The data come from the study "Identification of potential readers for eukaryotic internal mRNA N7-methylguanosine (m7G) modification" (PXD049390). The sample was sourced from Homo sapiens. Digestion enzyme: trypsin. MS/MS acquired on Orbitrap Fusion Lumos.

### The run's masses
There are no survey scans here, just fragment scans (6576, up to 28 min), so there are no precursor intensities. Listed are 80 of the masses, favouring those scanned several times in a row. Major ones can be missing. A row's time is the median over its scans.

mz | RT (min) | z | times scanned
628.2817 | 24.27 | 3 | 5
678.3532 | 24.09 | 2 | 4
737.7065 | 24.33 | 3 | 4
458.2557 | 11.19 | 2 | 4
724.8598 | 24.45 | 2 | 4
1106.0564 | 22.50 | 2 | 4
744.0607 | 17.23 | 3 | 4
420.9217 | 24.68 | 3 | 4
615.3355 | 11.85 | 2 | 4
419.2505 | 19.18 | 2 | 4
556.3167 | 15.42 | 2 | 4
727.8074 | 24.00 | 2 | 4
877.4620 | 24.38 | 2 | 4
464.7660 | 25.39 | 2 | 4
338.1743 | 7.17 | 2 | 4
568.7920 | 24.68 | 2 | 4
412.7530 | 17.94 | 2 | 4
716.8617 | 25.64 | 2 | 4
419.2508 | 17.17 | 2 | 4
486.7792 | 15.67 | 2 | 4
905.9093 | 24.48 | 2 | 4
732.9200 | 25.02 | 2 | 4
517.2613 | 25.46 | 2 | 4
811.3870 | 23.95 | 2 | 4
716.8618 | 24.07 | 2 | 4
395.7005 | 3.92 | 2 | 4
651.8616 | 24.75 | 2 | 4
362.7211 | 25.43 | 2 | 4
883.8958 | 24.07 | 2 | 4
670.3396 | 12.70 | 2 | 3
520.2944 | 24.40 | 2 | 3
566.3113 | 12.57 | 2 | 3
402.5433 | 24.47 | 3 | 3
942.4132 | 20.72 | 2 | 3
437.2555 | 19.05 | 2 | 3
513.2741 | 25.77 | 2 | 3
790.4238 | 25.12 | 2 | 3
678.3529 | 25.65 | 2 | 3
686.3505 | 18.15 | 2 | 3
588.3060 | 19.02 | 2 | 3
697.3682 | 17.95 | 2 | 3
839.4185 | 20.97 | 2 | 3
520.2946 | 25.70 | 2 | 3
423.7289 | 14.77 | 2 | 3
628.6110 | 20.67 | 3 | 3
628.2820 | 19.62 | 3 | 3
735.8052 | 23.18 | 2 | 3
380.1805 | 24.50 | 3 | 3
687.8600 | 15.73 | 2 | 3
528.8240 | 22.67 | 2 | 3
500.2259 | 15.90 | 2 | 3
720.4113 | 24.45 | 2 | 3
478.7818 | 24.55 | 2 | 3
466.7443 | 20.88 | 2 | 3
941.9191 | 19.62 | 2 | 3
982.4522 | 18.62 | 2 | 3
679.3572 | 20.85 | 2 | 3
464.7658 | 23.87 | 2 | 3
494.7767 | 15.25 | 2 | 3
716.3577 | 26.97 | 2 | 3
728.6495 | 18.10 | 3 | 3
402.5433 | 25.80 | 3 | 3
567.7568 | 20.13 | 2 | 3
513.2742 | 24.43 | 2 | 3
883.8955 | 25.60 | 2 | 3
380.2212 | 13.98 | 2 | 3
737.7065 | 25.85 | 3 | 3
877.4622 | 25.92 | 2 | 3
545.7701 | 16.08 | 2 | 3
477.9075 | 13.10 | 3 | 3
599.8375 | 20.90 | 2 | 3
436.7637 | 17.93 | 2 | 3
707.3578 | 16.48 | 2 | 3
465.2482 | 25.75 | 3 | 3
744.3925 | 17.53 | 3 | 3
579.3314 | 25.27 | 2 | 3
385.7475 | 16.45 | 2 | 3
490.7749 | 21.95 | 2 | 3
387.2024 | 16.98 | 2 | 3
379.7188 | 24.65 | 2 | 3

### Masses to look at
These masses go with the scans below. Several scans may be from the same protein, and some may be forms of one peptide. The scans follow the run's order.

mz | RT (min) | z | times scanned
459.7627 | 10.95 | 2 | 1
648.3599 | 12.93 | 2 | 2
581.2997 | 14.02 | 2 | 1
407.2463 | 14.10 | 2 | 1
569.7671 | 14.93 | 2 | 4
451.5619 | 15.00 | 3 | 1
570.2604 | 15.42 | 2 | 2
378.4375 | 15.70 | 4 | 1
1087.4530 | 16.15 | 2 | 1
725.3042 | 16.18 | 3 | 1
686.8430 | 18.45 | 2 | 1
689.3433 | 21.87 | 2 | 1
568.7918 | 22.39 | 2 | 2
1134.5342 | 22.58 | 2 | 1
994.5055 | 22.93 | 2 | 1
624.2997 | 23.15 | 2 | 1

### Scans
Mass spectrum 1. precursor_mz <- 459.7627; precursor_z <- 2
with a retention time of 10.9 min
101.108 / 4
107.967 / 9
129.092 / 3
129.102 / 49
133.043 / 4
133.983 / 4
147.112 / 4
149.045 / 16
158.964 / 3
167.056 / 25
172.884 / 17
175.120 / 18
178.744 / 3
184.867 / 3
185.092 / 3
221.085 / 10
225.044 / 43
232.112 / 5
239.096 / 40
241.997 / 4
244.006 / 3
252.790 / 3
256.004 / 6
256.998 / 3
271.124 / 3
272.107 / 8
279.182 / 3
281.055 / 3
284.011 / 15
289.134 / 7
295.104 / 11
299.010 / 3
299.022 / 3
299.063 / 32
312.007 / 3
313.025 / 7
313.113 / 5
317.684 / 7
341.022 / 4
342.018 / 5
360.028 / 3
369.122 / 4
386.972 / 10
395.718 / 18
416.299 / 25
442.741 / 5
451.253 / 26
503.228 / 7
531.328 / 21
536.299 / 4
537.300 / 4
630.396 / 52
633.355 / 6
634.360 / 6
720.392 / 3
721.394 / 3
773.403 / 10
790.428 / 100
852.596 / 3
Hits: {"KC(cam)VDKIR": "high"}
From: DNA topoisomerase 1 (TOP1, P11387)
Ions assigned: 175.120 (y1), 416.299 (y3), 531.328 (y4), 630.396 (y5), 790.428 (y6), 395.718 (y6²⁺), 289.134 (b2), 503.228 (b4), 773.403 (y6-NH3), 271.124 (b2-H2O), 272.107 (b2-NH3), 101.108 (a1), 451.253 (prec-NH3²⁺), 133.043 (immonium C(cam))

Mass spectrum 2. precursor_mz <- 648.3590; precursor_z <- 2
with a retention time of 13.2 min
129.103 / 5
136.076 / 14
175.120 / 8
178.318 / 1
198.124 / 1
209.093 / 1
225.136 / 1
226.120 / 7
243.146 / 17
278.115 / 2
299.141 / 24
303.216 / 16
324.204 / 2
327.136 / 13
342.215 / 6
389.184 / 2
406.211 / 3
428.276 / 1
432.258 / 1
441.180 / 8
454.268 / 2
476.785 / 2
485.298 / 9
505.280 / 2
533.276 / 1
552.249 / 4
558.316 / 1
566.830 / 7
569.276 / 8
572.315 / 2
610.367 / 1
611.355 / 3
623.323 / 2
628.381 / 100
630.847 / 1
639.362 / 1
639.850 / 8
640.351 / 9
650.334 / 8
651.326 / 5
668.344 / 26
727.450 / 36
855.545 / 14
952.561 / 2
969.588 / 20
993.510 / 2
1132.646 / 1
Hits: {"YYNKVPVEKR": "high"}
From: DNA topoisomerase 1 (TOP1, P11387)
Ions assigned: 175.120 (y1), 303.216 (y2), 432.258 (y3), 628.381 (y5), 727.450 (y6), 855.545 (y7), 428.276 (y7²⁺), 969.588 (y8), 485.298 (y8²⁺), 1132.646 (y9), 566.830 (y9²⁺), 327.136 (b2), 441.180 (b3), 569.276 (b4), 668.344 (b5), 993.510 (b8), 610.367 (y5-H2O), 611.355 (y5-NH3), 952.561 (y8-NH3), 476.785 (y8-NH3²⁺), 558.316 (y9-NH3²⁺), 552.249 (b4-NH3), 650.334 (b5-H2O), 299.141 (a2), 640.351 (a5), 639.362 (prec-H2O²⁺), 639.850 (prec-NH3²⁺), 243.146 (int(NK)), 278.115 (int(YN)), 342.215 (int(NKV)), 406.211 (int(YNK)), 454.268 (int(PVEK)), 505.280 (int(YNKV)), 136.076 (immonium Y)

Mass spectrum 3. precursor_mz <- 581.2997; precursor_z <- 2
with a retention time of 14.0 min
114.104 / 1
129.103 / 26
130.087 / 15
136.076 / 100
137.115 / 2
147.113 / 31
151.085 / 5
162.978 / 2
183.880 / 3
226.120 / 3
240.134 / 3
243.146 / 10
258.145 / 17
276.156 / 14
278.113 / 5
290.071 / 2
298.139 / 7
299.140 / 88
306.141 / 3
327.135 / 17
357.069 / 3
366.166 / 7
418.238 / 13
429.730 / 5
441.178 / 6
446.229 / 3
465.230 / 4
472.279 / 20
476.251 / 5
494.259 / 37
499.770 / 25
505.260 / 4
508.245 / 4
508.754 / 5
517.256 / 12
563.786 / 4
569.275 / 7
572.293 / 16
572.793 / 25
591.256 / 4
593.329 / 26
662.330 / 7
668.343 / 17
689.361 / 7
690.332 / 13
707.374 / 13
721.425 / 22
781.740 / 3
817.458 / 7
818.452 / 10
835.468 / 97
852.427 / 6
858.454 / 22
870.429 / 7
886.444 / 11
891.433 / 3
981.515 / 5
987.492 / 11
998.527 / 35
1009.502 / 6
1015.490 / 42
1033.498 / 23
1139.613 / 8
Relative to scan 2, the neutral mass is about 134.12 Da lighter. Recurring here: scan 2's b2, b3, b4 and b5. Shifted by that mass: scan 2's y3 to 298.139 (y2 here), y5 to 494.259 (y4 here), y6 to 593.329 (y5 here), y7 to 721.425 (y6 here), y8 to 835.468 (y7 here).
Hits: {"YYNKVPVEK, carrying a sodium ion in place of a proton (+21.982 Da) at an undetermined site": "fairly high"}
From: DNA topoisomerase 1 (TOP1, P11387)
Ions assigned: 147.113 (y1), 298.139 (y2), 494.259 (y4), 593.329 (y5), 721.425 (y6), 835.468 (y7), 418.238 (y7²⁺), 998.527 (y8), 499.770 (y8²⁺), 327.135 (b2), 441.178 (b3), 569.275 (b4), 668.343 (b5), 1015.490 (b8), 508.245 (b8²⁺), 129.103 (y1-H2O), 130.087 (y1-NH3), 476.251 (y4-H2O), 817.458 (y7-H2O), 981.515 (y8-NH3), 299.140 (a2), 987.492 (a8), 572.293 (prec-H2O²⁺), 572.793 (prec-NH3²⁺), 243.146 (int(NK)), 278.113 (int(YN)), 136.076 (immonium Y)

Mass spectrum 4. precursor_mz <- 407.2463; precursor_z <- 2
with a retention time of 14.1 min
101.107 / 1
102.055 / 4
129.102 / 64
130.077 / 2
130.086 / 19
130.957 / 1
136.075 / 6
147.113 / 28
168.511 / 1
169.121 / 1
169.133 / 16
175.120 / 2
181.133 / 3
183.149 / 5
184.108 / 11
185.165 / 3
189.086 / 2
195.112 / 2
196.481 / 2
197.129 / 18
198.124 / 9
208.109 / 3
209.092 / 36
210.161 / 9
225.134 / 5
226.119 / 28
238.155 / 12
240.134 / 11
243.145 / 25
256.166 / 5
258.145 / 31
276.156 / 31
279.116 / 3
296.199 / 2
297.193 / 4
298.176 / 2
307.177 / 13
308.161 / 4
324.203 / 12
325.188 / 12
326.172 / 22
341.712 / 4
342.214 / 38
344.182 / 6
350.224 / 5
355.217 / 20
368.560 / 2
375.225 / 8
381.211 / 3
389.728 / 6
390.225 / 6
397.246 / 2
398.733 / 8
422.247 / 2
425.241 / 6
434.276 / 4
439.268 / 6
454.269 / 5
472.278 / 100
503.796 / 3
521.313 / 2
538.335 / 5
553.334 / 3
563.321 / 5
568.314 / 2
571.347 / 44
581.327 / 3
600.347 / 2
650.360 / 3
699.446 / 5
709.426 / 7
Hits: {"NKVPVEK": "high"}
From: DNA topoisomerase 1 (TOP1, P11387)
Ions assigned: 147.113 (y1), 276.156 (y2), 375.225 (y3), 472.278 (y4), 571.347 (y5), 699.446 (y6), 350.224 (y6²⁺), 243.145 (b2), 342.214 (b3), 439.268 (b4), 538.335 (b5), 129.102 (y1-H2O), 130.086 (y1-NH3), 258.145 (y2-H2O), 454.269 (y4-H2O), 553.334 (y5-H2O), 341.712 (y6-NH3²⁺), 225.134 (b2-H2O), 226.119 (b2-NH3), 324.203 (b3-H2O), 325.188 (b3-NH3), 521.313 (b5-NH3), 398.733 (prec-NH3²⁺), 169.133 (int(VP-CO)), 197.129 (int(VP)), 296.199 (int(VPV)), 308.161 (int(PVE-H2O)), 326.172 (int(PVE)), 425.241 (int(VPVE)), 101.107 (immonium K), 102.055 (immonium E)

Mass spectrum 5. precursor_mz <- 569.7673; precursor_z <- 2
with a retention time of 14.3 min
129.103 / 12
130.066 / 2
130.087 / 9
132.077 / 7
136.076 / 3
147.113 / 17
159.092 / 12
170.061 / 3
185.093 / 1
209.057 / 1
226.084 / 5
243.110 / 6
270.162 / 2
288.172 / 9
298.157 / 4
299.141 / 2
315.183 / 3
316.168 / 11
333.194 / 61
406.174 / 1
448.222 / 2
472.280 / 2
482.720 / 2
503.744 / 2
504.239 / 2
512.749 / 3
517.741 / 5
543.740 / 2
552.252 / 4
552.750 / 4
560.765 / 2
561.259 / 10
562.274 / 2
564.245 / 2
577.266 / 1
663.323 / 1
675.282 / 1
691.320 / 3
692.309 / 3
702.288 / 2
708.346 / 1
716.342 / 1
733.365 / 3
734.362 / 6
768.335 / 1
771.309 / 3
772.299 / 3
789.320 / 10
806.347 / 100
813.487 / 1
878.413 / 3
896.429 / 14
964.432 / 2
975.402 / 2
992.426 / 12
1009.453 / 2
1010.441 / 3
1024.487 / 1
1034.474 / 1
Hits: {"NQYREDWK": "high"}
From: DNA topoisomerase 1 (TOP1, P11387)
Ions assigned: 147.113 (y1), 333.194 (y2), 448.222 (y3), 577.266 (y4), 733.365 (y5), 896.429 (y6), 1024.487 (y7), 512.749 (y7²⁺), 243.110 (b2), 406.174 (b3), 562.274 (b4), 691.320 (b5), 806.347 (b6), 992.426 (b7), 129.103 (y1-H2O), 130.087 (y1-NH3), 315.183 (y2-H2O), 316.168 (y2-NH3), 716.342 (y5-NH3), 878.413 (y6-H2O), 503.744 (y7-H2O²⁺), 504.239 (y7-NH3²⁺), 226.084 (b2-NH3), 789.320 (b6-NH3), 975.402 (b7-NH3), 663.323 (a5), 964.432 (a7), 560.765 (prec-H2O²⁺), 561.259 (prec-NH3²⁺), 564.245 (int(YRED)), 136.076 (immonium Y), 159.092 (immonium W)

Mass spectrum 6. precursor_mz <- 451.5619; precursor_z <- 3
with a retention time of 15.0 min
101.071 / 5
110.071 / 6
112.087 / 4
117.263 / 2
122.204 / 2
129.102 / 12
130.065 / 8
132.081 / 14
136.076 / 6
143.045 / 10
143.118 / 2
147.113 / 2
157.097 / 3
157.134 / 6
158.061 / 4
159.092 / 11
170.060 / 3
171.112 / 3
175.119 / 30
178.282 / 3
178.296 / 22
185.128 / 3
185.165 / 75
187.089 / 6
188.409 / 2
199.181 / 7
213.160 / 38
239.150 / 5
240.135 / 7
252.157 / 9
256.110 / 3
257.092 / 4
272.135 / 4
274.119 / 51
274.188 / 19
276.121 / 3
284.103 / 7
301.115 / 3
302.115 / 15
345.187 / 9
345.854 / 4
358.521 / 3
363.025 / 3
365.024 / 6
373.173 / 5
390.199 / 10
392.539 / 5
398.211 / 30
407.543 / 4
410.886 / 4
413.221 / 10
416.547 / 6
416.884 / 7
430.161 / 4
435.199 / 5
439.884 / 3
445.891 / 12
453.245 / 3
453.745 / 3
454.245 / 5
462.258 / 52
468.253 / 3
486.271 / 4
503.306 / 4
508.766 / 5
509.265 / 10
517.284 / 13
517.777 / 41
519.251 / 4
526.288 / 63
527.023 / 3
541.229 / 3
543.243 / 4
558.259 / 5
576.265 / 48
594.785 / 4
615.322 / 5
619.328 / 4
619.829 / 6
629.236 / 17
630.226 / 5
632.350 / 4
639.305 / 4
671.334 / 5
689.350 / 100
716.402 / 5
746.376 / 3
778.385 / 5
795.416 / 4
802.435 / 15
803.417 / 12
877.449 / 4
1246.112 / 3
Hits: {"DWQKYETARR": "high"}
From: DNA topoisomerase 1 (TOP1, P11387)
Ions assigned: 175.119 (y1), 503.306 (y4), 252.157 (y4²⁺), 632.350 (y5), 795.416 (y6), 398.211 (y6²⁺), 462.258 (y7²⁺), 526.288 (y8²⁺), 619.328 (y9²⁺), 413.221 (y9³⁺), 302.115 (b2), 615.322 (y5-NH3), 778.385 (y6-NH3), 453.745 (y7-NH3²⁺), 517.284 (y8-H2O²⁺), 517.777 (y8-NH3²⁺), 284.103 (b2-H2O), 274.119 (a2), 445.891 (prec-NH3³⁺), 101.071 (immonium Q), 112.087 (immonium R-NH3), 136.076 (immonium Y), 159.092 (immonium W), 619.829 (y9²⁺+i)

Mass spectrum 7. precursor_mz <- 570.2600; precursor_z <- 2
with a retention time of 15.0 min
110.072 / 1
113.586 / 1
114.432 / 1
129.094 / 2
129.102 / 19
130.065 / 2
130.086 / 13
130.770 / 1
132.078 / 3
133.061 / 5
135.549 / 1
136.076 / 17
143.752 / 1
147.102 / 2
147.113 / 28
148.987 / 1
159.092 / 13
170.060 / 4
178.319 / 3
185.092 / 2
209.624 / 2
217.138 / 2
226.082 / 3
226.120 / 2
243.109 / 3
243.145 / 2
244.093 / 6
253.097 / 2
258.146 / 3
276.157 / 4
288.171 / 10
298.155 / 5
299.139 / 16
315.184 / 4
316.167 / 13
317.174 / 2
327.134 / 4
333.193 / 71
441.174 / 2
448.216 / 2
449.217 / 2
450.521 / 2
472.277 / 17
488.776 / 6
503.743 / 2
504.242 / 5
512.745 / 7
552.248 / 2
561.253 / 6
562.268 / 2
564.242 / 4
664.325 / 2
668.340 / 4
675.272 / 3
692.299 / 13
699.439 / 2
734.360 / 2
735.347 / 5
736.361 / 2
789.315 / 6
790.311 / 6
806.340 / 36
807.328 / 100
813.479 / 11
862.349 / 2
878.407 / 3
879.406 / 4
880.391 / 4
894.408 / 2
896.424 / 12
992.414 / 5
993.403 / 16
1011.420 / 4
Relative to scan 5, the neutral mass is about 0.99 Da heavier. Recurring here: scan 5's y1, y2, y3, y6 and y7²⁺. Moved by the same mass: scan 5's b2 to 244.093, b5 to 692.299, b6 to 807.328, b7 to 993.403.
Hits: {"N(deam)QYREDWK": "fairly high"}
From: DNA topoisomerase 1 (TOP1, P11387)
Ions assigned: 147.113 (y1), 333.193 (y2), 448.216 (y3), 896.424 (y6), 512.745 (y7²⁺), 244.093 (b2), 692.299 (b5), 807.328 (b6), 993.403 (b7), 129.102 (y1-H2O), 130.086 (y1-NH3), 315.184 (y2-H2O), 316.167 (y2-NH3), 878.407 (y6-H2O), 879.406 (y6-NH3), 503.743 (y7-H2O²⁺), 226.082 (b2-H2O), 675.272 (b5-NH3), 789.315 (b6-H2O), 561.253 (prec-H2O²⁺), 449.217 (int(YRE)), 564.242 (int(YRED)), 136.076 (immonium Y), 159.092 (immonium W)

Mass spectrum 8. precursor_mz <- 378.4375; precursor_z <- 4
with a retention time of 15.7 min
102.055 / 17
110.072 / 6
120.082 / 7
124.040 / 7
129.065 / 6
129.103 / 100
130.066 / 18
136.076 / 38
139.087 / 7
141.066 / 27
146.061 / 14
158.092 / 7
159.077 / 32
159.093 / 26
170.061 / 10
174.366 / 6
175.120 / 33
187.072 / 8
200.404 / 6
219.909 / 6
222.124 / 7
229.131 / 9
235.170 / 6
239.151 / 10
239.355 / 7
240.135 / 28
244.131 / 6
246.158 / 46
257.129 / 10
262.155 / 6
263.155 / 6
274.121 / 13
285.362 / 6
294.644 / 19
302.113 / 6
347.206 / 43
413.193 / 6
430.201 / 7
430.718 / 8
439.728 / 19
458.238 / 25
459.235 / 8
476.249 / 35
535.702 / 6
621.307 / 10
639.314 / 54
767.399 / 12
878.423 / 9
Hits: {"GEKDWQKYETAR": "high"}
From: DNA topoisomerase 1 (TOP1, P11387)
Ions assigned: 175.120 (y1), 246.158 (y2), 347.206 (y3), 476.249 (y4), 639.314 (y5), 187.072 (b2), 158.092 (y1-NH3), 229.131 (y2-NH3), 458.238 (y4-H2O), 621.307 (y5-H2O), 439.728 (y7-NH3²⁺), 159.077 (a2), 244.131 (int(KD)), 274.121 (int(DW-CO)), 302.113 (int(DW)), 102.055 (immonium E), 136.076 (immonium Y), 159.093 (immonium W)

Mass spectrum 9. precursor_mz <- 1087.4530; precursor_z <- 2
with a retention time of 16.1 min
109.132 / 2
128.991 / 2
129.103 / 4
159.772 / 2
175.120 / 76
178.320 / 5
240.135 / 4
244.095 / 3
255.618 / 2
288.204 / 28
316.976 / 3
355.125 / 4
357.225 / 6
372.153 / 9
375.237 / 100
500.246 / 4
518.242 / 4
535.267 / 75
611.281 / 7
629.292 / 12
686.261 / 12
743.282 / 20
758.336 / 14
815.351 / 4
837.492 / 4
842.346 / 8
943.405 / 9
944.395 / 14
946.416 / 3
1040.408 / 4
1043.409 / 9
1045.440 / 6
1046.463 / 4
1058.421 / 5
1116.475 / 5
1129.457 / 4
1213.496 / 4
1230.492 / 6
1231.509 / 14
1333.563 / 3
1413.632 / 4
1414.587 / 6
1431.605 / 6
Hits: {"AGNEKEEGETADTVGC(triox)C(cam)SLR": "fairly high"}
From: DNA topoisomerase 1 (TOP1, P11387)
Ions assigned: 175.120 (y1), 288.204 (y2), 375.237 (y3), 535.267 (y4), 686.261 (y5), 743.282 (y6), 842.346 (y7), 943.405 (y8), 1058.421 (y9), 1129.457 (y10), 1230.492 (y11), 372.153 (b4), 500.246 (b5), 629.292 (b6), 758.336 (b7), 815.351 (b8), 944.395 (b9), 1045.440 (b10), 1116.475 (b11), 1231.509 (b12), 1431.605 (b14), 357.225 (y3-H2O), 518.242 (y4-NH3), 1040.408 (y9-H2O), 1043.409 (y19-NH3²⁺), 355.125 (b4-NH3), 611.281 (b6-H2O), 1213.496 (b12-H2O), 1413.632 (b14-H2O), 1414.587 (b14-NH3), 244.095 (int(NE))

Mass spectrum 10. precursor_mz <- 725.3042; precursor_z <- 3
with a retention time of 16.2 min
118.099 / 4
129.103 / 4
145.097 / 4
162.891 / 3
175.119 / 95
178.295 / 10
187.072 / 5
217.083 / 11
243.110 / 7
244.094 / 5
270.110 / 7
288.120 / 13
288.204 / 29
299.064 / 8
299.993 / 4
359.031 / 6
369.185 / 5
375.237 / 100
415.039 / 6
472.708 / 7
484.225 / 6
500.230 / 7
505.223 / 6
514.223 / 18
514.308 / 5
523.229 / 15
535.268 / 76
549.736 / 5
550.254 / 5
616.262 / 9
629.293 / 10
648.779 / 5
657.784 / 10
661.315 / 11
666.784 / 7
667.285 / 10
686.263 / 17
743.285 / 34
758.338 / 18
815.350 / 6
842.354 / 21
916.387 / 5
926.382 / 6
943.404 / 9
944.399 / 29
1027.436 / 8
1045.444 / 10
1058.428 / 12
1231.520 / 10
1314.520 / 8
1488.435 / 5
The same neutral mass as scan 9, in a different charge state and at about the same time. The peaks in common include that scan's y2, y3, y4, y5, y6, y7, y8 and y9.
Hits: {"AGNEKEEGETADTVGC(triox)C(cam)SLR": "fairly high"}
From: DNA topoisomerase 1 (TOP1, P11387)
Ions assigned: 175.119 (y1), 288.204 (y2), 375.237 (y3), 535.268 (y4), 686.263 (y5), 743.285 (y6), 842.354 (y7), 943.404 (y8), 1058.428 (y9), 243.110 (b3), 629.293 (b6), 758.338 (b7), 815.350 (b8), 944.399 (b9), 472.708 (b9²⁺), 1045.444 (b10), 523.229 (b10²⁺), 1231.520 (b12), 616.262 (b12²⁺), 666.784 (b13²⁺), 926.382 (b9-H2O), 1027.436 (b10-H2O), 514.223 (b10-H2O²⁺), 549.736 (b11-H2O²⁺), 657.784 (b13-H2O²⁺), 187.072 (int(EG)), 217.083 (int(DT)), 244.094 (int(NE)), 270.110 (int(GET-H2O)), 288.120 (int(GET)), 667.285 (b13²⁺+i)

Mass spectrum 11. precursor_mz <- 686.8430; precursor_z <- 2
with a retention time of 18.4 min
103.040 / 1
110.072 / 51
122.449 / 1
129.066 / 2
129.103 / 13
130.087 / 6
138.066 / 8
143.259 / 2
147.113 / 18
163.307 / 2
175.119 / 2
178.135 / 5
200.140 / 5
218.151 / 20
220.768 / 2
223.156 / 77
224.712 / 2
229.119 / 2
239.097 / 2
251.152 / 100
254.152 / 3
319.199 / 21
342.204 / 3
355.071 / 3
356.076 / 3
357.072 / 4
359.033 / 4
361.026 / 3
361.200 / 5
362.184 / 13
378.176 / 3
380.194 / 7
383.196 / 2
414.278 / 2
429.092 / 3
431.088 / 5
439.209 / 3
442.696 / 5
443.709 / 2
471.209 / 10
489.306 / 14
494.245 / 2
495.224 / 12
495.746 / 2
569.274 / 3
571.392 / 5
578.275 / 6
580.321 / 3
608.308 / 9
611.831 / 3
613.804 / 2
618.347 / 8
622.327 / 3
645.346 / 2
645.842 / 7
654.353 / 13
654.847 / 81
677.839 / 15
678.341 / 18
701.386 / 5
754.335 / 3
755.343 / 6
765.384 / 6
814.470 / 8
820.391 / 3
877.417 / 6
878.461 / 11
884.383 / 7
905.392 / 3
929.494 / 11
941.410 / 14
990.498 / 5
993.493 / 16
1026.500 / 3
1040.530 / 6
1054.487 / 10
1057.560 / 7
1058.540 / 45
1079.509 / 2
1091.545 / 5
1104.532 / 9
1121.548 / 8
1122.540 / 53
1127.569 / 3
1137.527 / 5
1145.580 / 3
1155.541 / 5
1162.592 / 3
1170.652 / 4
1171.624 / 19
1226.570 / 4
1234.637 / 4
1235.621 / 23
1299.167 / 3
Hits: {"HLQ(deam)DLM(ox)EGLTAK": "high"}
From: DNA topoisomerase 1 (TOP1, P11387)
Ions assigned: 147.113 (y1), 218.151 (y2), 319.199 (y3), 489.306 (y5), 618.347 (y6), 765.384 (y7), 383.196 (y7²⁺), 878.461 (y8), 993.493 (y9), 1122.540 (y10), 1235.621 (y11), 251.152 (b2), 380.194 (b3), 495.224 (b4), 608.308 (b5), 755.343 (b6), 378.176 (b6²⁺), 884.383 (b7), 442.696 (b7²⁺), 941.410 (b8), 471.209 (b8²⁺), 1054.487 (b9), 1155.541 (b10), 578.275 (b10²⁺), 1226.570 (b11), 129.103 (y1-H2O), 130.087 (y1-NH3), 200.140 (y2-H2O), 414.278 (y4-H2O), 701.386 (y7-CH4SO), 814.470 (y8-CH4SO), 929.494 (y9-CH4SO), 1058.540 (y10-CH4SO), 1104.532 (y10-H2O), 1171.624 (y11-CH4SO), 362.184 (b3-H2O), 820.391 (b7-CH4SO), 990.498 (b9-CH4SO), 1091.545 (b10-CH4SO), 1137.527 (b10-H2O), 569.274 (b10-H2O²⁺), 223.156 (a2), 1026.500 (a9), 654.847 (prec-CH4SO²⁺), 677.839 (prec-H2O²⁺), 229.119 (int(DL)), 110.072 (immonium H), 678.341 (prec-H2O²⁺+i)

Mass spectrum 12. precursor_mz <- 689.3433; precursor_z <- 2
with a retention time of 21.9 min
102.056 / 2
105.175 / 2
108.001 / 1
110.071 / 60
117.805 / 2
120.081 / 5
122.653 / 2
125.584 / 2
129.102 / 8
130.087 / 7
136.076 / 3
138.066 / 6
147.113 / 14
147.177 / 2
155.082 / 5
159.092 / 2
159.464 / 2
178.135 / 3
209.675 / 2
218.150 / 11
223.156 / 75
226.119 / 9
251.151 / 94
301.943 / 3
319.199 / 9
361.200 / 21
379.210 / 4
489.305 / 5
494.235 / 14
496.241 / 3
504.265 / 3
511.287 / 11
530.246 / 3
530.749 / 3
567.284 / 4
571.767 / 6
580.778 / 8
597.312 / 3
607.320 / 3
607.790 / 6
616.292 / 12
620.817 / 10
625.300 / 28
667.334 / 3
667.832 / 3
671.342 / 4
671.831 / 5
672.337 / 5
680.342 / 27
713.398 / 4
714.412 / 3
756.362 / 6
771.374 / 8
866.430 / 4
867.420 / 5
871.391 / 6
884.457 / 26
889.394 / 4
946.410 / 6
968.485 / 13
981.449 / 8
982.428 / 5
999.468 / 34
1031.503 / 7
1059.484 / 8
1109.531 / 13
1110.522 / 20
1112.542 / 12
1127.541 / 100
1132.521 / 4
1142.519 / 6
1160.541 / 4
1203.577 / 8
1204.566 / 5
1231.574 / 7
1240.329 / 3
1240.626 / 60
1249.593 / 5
Relative to scan 11, the neutral mass is about 5.00 Da heavier. Shared peaks include that scan's b2, y1, y2, y3 and y5. Moved by the same mass, divided by the ion's charge: that scan's b7 to 889.394, b8 to 946.410, b9 to 1059.484, b10 to 1160.541, b10²⁺ to 580.778.
Hits: {"HLQDLMEGLTAK plus a sodium ion in place of a proton (+21.982 Da), site not determined": "fairly high"}
From: DNA topoisomerase 1 (TOP1, P11387)
Ions assigned: 147.113 (y1), 218.150 (y2), 319.199 (y3), 489.305 (y5), 771.374 (y7), 884.457 (y8), 1127.541 (y10), 1240.626 (y11), 620.817 (y11²⁺), 251.151 (b2), 379.210 (b3), 494.235 (b4), 607.320 (b5), 889.394 (b7), 946.410 (b8), 1059.484 (b9), 530.246 (b9²⁺), 1160.541 (b10), 580.778 (b10²⁺), 1231.574 (b11), 616.292 (b11²⁺), 129.102 (y1-H2O), 130.087 (y1-NH3), 867.420 (y8-NH3), 1109.531 (y10-H2O), 1110.522 (y10-NH3), 361.200 (b3-H2O), 1142.519 (b10-H2O), 571.767 (b10-H2O²⁺), 223.156 (a2), 1031.503 (a9), 1203.577 (a11), 680.342 (prec-H2O²⁺), 110.071 (immonium H), 530.749 (b9²⁺+i)

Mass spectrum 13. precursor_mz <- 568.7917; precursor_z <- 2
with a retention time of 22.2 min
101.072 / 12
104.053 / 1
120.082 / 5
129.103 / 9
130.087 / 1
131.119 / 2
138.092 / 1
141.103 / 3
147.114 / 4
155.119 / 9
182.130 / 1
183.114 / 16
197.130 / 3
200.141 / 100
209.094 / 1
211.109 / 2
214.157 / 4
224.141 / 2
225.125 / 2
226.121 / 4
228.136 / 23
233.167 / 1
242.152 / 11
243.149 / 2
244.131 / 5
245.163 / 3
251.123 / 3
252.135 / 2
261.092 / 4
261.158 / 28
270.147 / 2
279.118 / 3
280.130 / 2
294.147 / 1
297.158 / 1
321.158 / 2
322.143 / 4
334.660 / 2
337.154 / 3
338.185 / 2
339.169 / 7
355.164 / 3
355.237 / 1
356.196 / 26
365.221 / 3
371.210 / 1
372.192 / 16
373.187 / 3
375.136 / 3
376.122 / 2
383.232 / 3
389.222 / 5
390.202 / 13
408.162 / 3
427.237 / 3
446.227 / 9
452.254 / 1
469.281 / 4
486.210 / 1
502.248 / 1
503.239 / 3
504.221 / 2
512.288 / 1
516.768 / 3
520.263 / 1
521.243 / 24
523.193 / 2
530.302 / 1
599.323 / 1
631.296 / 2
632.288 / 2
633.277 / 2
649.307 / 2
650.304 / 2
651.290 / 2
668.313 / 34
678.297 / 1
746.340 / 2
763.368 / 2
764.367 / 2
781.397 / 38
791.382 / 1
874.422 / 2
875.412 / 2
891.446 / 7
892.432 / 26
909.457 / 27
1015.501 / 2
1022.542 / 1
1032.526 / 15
Hits: {"NLQLFMENK": "high"}
From: DNA topoisomerase 1 (TOP1, P11387) (or a close relative)
Ions assigned: 147.114 (y1), 261.158 (y2), 390.202 (y3), 521.243 (y4), 668.313 (y5), 334.660 (y5²⁺), 781.397 (y6), 909.457 (y7), 1022.542 (y8), 228.136 (b2), 356.196 (b3), 469.281 (b4), 129.103 (y1-H2O), 130.087 (y1-NH3), 243.149 (y2-H2O), 244.131 (y2-NH3), 372.192 (y3-H2O), 504.221 (y4-NH3), 650.304 (y5-H2O), 651.290 (y5-NH3), 764.367 (y6-NH3), 891.446 (y7-H2O), 892.432 (y7-NH3), 446.227 (y7-H2O²⁺), 211.109 (b2-NH3), 338.185 (b3-H2O), 339.169 (b3-NH3), 452.254 (b4-NH3), 599.323 (b5-NH3), 200.141 (a2), 214.157 (int(LQ-CO)), 242.152 (int(LQ)), 251.123 (int(FM-CO)), 261.092 (int(ME)), 279.118 (int(FM)), 355.237 (int(LQL)), 375.136 (int(MEN)), 389.222 (int(QLF)), 408.162 (int(FME)), 520.263 (int(QLFM)), 101.072 (immonium Q), 104.053 (immonium M), 120.082 (immonium F)

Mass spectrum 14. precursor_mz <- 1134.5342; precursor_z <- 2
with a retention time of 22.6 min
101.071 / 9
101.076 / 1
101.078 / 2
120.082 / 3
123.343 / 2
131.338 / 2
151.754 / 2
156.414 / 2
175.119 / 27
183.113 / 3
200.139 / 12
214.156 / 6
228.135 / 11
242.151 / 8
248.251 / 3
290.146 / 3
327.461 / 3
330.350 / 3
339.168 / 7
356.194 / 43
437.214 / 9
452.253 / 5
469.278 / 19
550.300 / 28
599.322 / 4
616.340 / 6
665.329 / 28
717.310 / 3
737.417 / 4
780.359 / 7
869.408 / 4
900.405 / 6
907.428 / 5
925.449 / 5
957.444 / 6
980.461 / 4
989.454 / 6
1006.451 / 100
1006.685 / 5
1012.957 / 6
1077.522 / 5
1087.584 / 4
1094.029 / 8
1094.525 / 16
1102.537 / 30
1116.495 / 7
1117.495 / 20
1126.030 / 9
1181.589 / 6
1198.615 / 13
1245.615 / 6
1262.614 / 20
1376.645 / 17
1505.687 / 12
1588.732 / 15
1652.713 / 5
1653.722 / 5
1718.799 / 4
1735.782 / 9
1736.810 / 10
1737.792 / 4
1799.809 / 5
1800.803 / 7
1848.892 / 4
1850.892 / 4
Relative to scan 13, this peptide measures about 1131.48 Da heavier. Recurring here: that scan's b2, b3 and b4. Moved by the same mass, divided by the ion's charge: that scan's y4 to 1652.713 (y13 here), y5 to 1799.809 (y14 here), y5²⁺ to 900.405 (y14²⁺ here).
Hits: {"NLQLFM(ox)ENKQPEDDLFDR": "high"}
From: DNA topoisomerase 1 (TOP1, P11387)
Ions assigned: 175.119 (y1), 290.146 (y2), 437.214 (y3), 550.300 (y4), 665.329 (y5), 780.359 (y6), 1376.645 (y11), 1505.687 (y12), 1652.713 (y13), 1799.809 (y14), 900.405 (y14²⁺), 1077.522 (y17²⁺), 228.135 (b2), 356.194 (b3), 469.278 (b4), 616.340 (b5), 1006.451 (b8), 1262.614 (b10), 1718.799 (b14), 1116.495 (y9-H2O), 1117.495 (y9-NH3), 1588.732 (y13-CH4SO), 339.168 (b3-NH3), 452.253 (b4-NH3), 599.322 (b5-NH3), 989.454 (b8-NH3), 1198.615 (b10-CH4SO), 1245.615 (b10-NH3), 907.428 (b15-H2O²⁺), 200.139 (a2), 1102.537 (prec-CH4SO²⁺), 1126.030 (prec-NH3²⁺), 214.156 (int(LQ-CO)), 242.151 (int(LQ)), 717.310 (int(PEDDLF)), 101.071 (immonium Q), 120.082 (immonium F), 1653.722 (y13+i), 1800.803 (y14+i)

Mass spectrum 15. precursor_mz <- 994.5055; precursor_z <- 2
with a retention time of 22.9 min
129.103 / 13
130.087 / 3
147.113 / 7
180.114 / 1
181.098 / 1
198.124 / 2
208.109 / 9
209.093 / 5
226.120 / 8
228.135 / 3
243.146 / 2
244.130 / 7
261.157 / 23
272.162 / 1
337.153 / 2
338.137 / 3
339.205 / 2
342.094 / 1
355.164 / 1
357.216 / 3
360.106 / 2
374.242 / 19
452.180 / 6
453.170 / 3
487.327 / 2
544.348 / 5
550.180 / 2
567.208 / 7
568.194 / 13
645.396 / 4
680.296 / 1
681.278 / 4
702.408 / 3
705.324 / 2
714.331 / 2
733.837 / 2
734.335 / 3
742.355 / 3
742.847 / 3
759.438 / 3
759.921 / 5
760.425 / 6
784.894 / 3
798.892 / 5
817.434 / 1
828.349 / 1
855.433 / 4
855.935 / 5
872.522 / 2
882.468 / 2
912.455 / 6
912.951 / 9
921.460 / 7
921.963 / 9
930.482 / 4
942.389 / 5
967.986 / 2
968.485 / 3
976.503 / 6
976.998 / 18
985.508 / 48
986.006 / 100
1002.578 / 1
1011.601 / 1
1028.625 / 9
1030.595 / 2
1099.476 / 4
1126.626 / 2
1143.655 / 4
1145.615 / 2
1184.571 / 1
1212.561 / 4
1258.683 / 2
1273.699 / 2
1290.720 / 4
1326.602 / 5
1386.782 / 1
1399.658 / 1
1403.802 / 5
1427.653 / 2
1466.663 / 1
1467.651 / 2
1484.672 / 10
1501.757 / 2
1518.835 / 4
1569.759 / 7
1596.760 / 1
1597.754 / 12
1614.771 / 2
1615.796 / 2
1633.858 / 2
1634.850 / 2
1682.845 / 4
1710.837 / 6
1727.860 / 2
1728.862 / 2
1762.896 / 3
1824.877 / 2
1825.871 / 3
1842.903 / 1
Hits: {"QPEDDLFDRLNTGILNK": "high"}
From: DNA topoisomerase 1 (TOP1, P11387)
Ions assigned: 147.113 (y1), 261.157 (y2), 374.242 (y3), 487.327 (y4), 544.348 (y5), 645.396 (y6), 759.438 (y7), 872.522 (y8), 1028.625 (y9), 1143.655 (y10), 1290.720 (y11), 1403.802 (y12), 702.408 (y12²⁺), 1518.835 (y13), 759.921 (y13²⁺), 1633.858 (y14), 817.434 (y14²⁺), 1762.896 (y15), 930.482 (y16²⁺), 226.120 (b2), 355.164 (b3), 1614.771 (b14), 1727.860 (b15), 921.460 (b16²⁺), 129.103 (y1-H2O), 130.087 (y1-NH3), 243.146 (y2-H2O), 244.130 (y2-NH3), 357.216 (y3-NH3), 1011.601 (y9-NH3), 1126.626 (y10-NH3), 1273.699 (y11-NH3), 1386.782 (y12-NH3), 921.963 (y16-NH3²⁺), 208.109 (b2-H2O), 209.093 (b2-NH3), 337.153 (b3-H2O), 338.137 (b3-NH3), 452.180 (b4-H2O), 567.208 (b5-H2O), 568.194 (b5-NH3), 680.296 (b6-H2O), 681.278 (b6-NH3), 828.349 (b7-NH3), 942.389 (b8-H2O), 1099.476 (b9-NH3), 1212.561 (b10-NH3), 1326.602 (b11-NH3), 1427.653 (b12-NH3), 714.331 (b12-NH3²⁺), 1484.672 (b13-NH3), 742.355 (b13-H2O²⁺), 1596.760 (b14-H2O), 1597.754 (b14-NH3), 798.892 (b14-H2O²⁺), 1710.837 (b15-NH3), 855.433 (b15-H2O²⁺), 1824.877 (b16-NH3), 912.455 (b16-H2O²⁺), 912.951 (b16-NH3²⁺), 198.124 (a2), 985.508 (prec-H2O²⁺), 986.006 (prec-NH3²⁺), 228.135 (int(LN)), 272.162 (int(TGI)), 342.094 (int(EDD-H2O)), 360.106 (int(EDD)), 760.425 (y13²⁺+i), 855.935 (b15-H2O²⁺+i), 1634.850 (y14+i), 1728.862 (b15+i), 1825.871 (b16-NH3+i)

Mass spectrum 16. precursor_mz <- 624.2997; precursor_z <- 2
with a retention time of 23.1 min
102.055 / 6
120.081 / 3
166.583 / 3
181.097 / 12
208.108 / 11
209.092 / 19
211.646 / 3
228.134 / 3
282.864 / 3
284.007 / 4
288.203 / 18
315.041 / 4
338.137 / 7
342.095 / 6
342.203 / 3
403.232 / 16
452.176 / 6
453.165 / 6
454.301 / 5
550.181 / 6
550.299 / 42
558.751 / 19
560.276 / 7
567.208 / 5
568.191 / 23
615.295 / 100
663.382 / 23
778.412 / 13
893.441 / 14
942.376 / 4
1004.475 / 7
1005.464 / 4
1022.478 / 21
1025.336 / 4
Relative to scan 15, this peptide measures about 740.41 Da lighter. Shifted by that mass: scan 15's y11 to 550.299 (y4 here), y12 to 663.382 (y5 here), y13 to 778.412 (y6 here), y14 to 893.441 (y7 here), y15 to 1022.478 (y8 here).
Hits: {"QPEDDLFDRL": "high"}
From: DNA topoisomerase 1 (TOP1, P11387)
Ions assigned: 288.203 (y2), 403.232 (y3), 550.299 (y4), 663.382 (y5), 778.412 (y6), 893.441 (y7), 1022.478 (y8), 560.276 (y9²⁺), 558.751 (b9²⁺), 1004.475 (y8-H2O), 1005.464 (y8-NH3), 208.108 (b2-H2O), 209.092 (b2-NH3), 338.137 (b3-NH3), 452.176 (b4-H2O), 453.165 (b4-NH3), 567.208 (b5-H2O), 568.191 (b5-NH3), 942.376 (b8-H2O), 615.295 (prec-H2O²⁺), 102.055 (immonium E), 120.081 (immonium F)

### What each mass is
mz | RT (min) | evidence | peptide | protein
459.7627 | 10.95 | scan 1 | KC(cam)VDKIR | TOP1
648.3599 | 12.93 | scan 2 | YYNKVPVEKR | TOP1
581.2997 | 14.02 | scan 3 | YYNKVPVEK + a sodium ion in place of a proton (+21.982 Da) (site open) | TOP1
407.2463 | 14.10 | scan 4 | NKVPVEK | TOP1
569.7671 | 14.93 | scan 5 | NQYREDWK | TOP1
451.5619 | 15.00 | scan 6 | DWQKYETARR | TOP1
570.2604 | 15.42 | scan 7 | N(deam)QYREDWK | TOP1
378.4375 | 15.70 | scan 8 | GEKDWQKYETAR | TOP1
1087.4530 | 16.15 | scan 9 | AGNEKEEGETADTVGC(triox)C(cam)SLR | TOP1
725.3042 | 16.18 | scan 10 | AGNEKEEGETADTVGC(triox)C(cam)SLR | TOP1
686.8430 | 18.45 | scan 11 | HLQ(deam)DLM(ox)EGLTAK | TOP1
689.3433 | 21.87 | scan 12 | HLQDLMEGLTAK and a sodium ion in place of a proton (+21.982 Da), position not fixed by the fragments | TOP1
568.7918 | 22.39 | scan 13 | NLQLFMENK | TOP1 (or a close relative)
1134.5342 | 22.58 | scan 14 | NLQLFM(ox)ENKQPEDDLFDR | TOP1
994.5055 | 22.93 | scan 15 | QPEDDLFDRLNTGILNK | TOP1
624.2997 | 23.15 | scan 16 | QPEDDLFDRL | TOP1

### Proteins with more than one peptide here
- Scans 1, 2, 3, 4, 5, 6, 7, 8, 9, 10, 11, 12, 13, 14, 15 and 16: 13 peptides of DNA topoisomerase 1 (TOP1, P11387). These scans cover residues 437-449, 452-466, 489-508, 537-546 and 550-587 of its 765 residues. 1 of the peptides could also come from a close relative.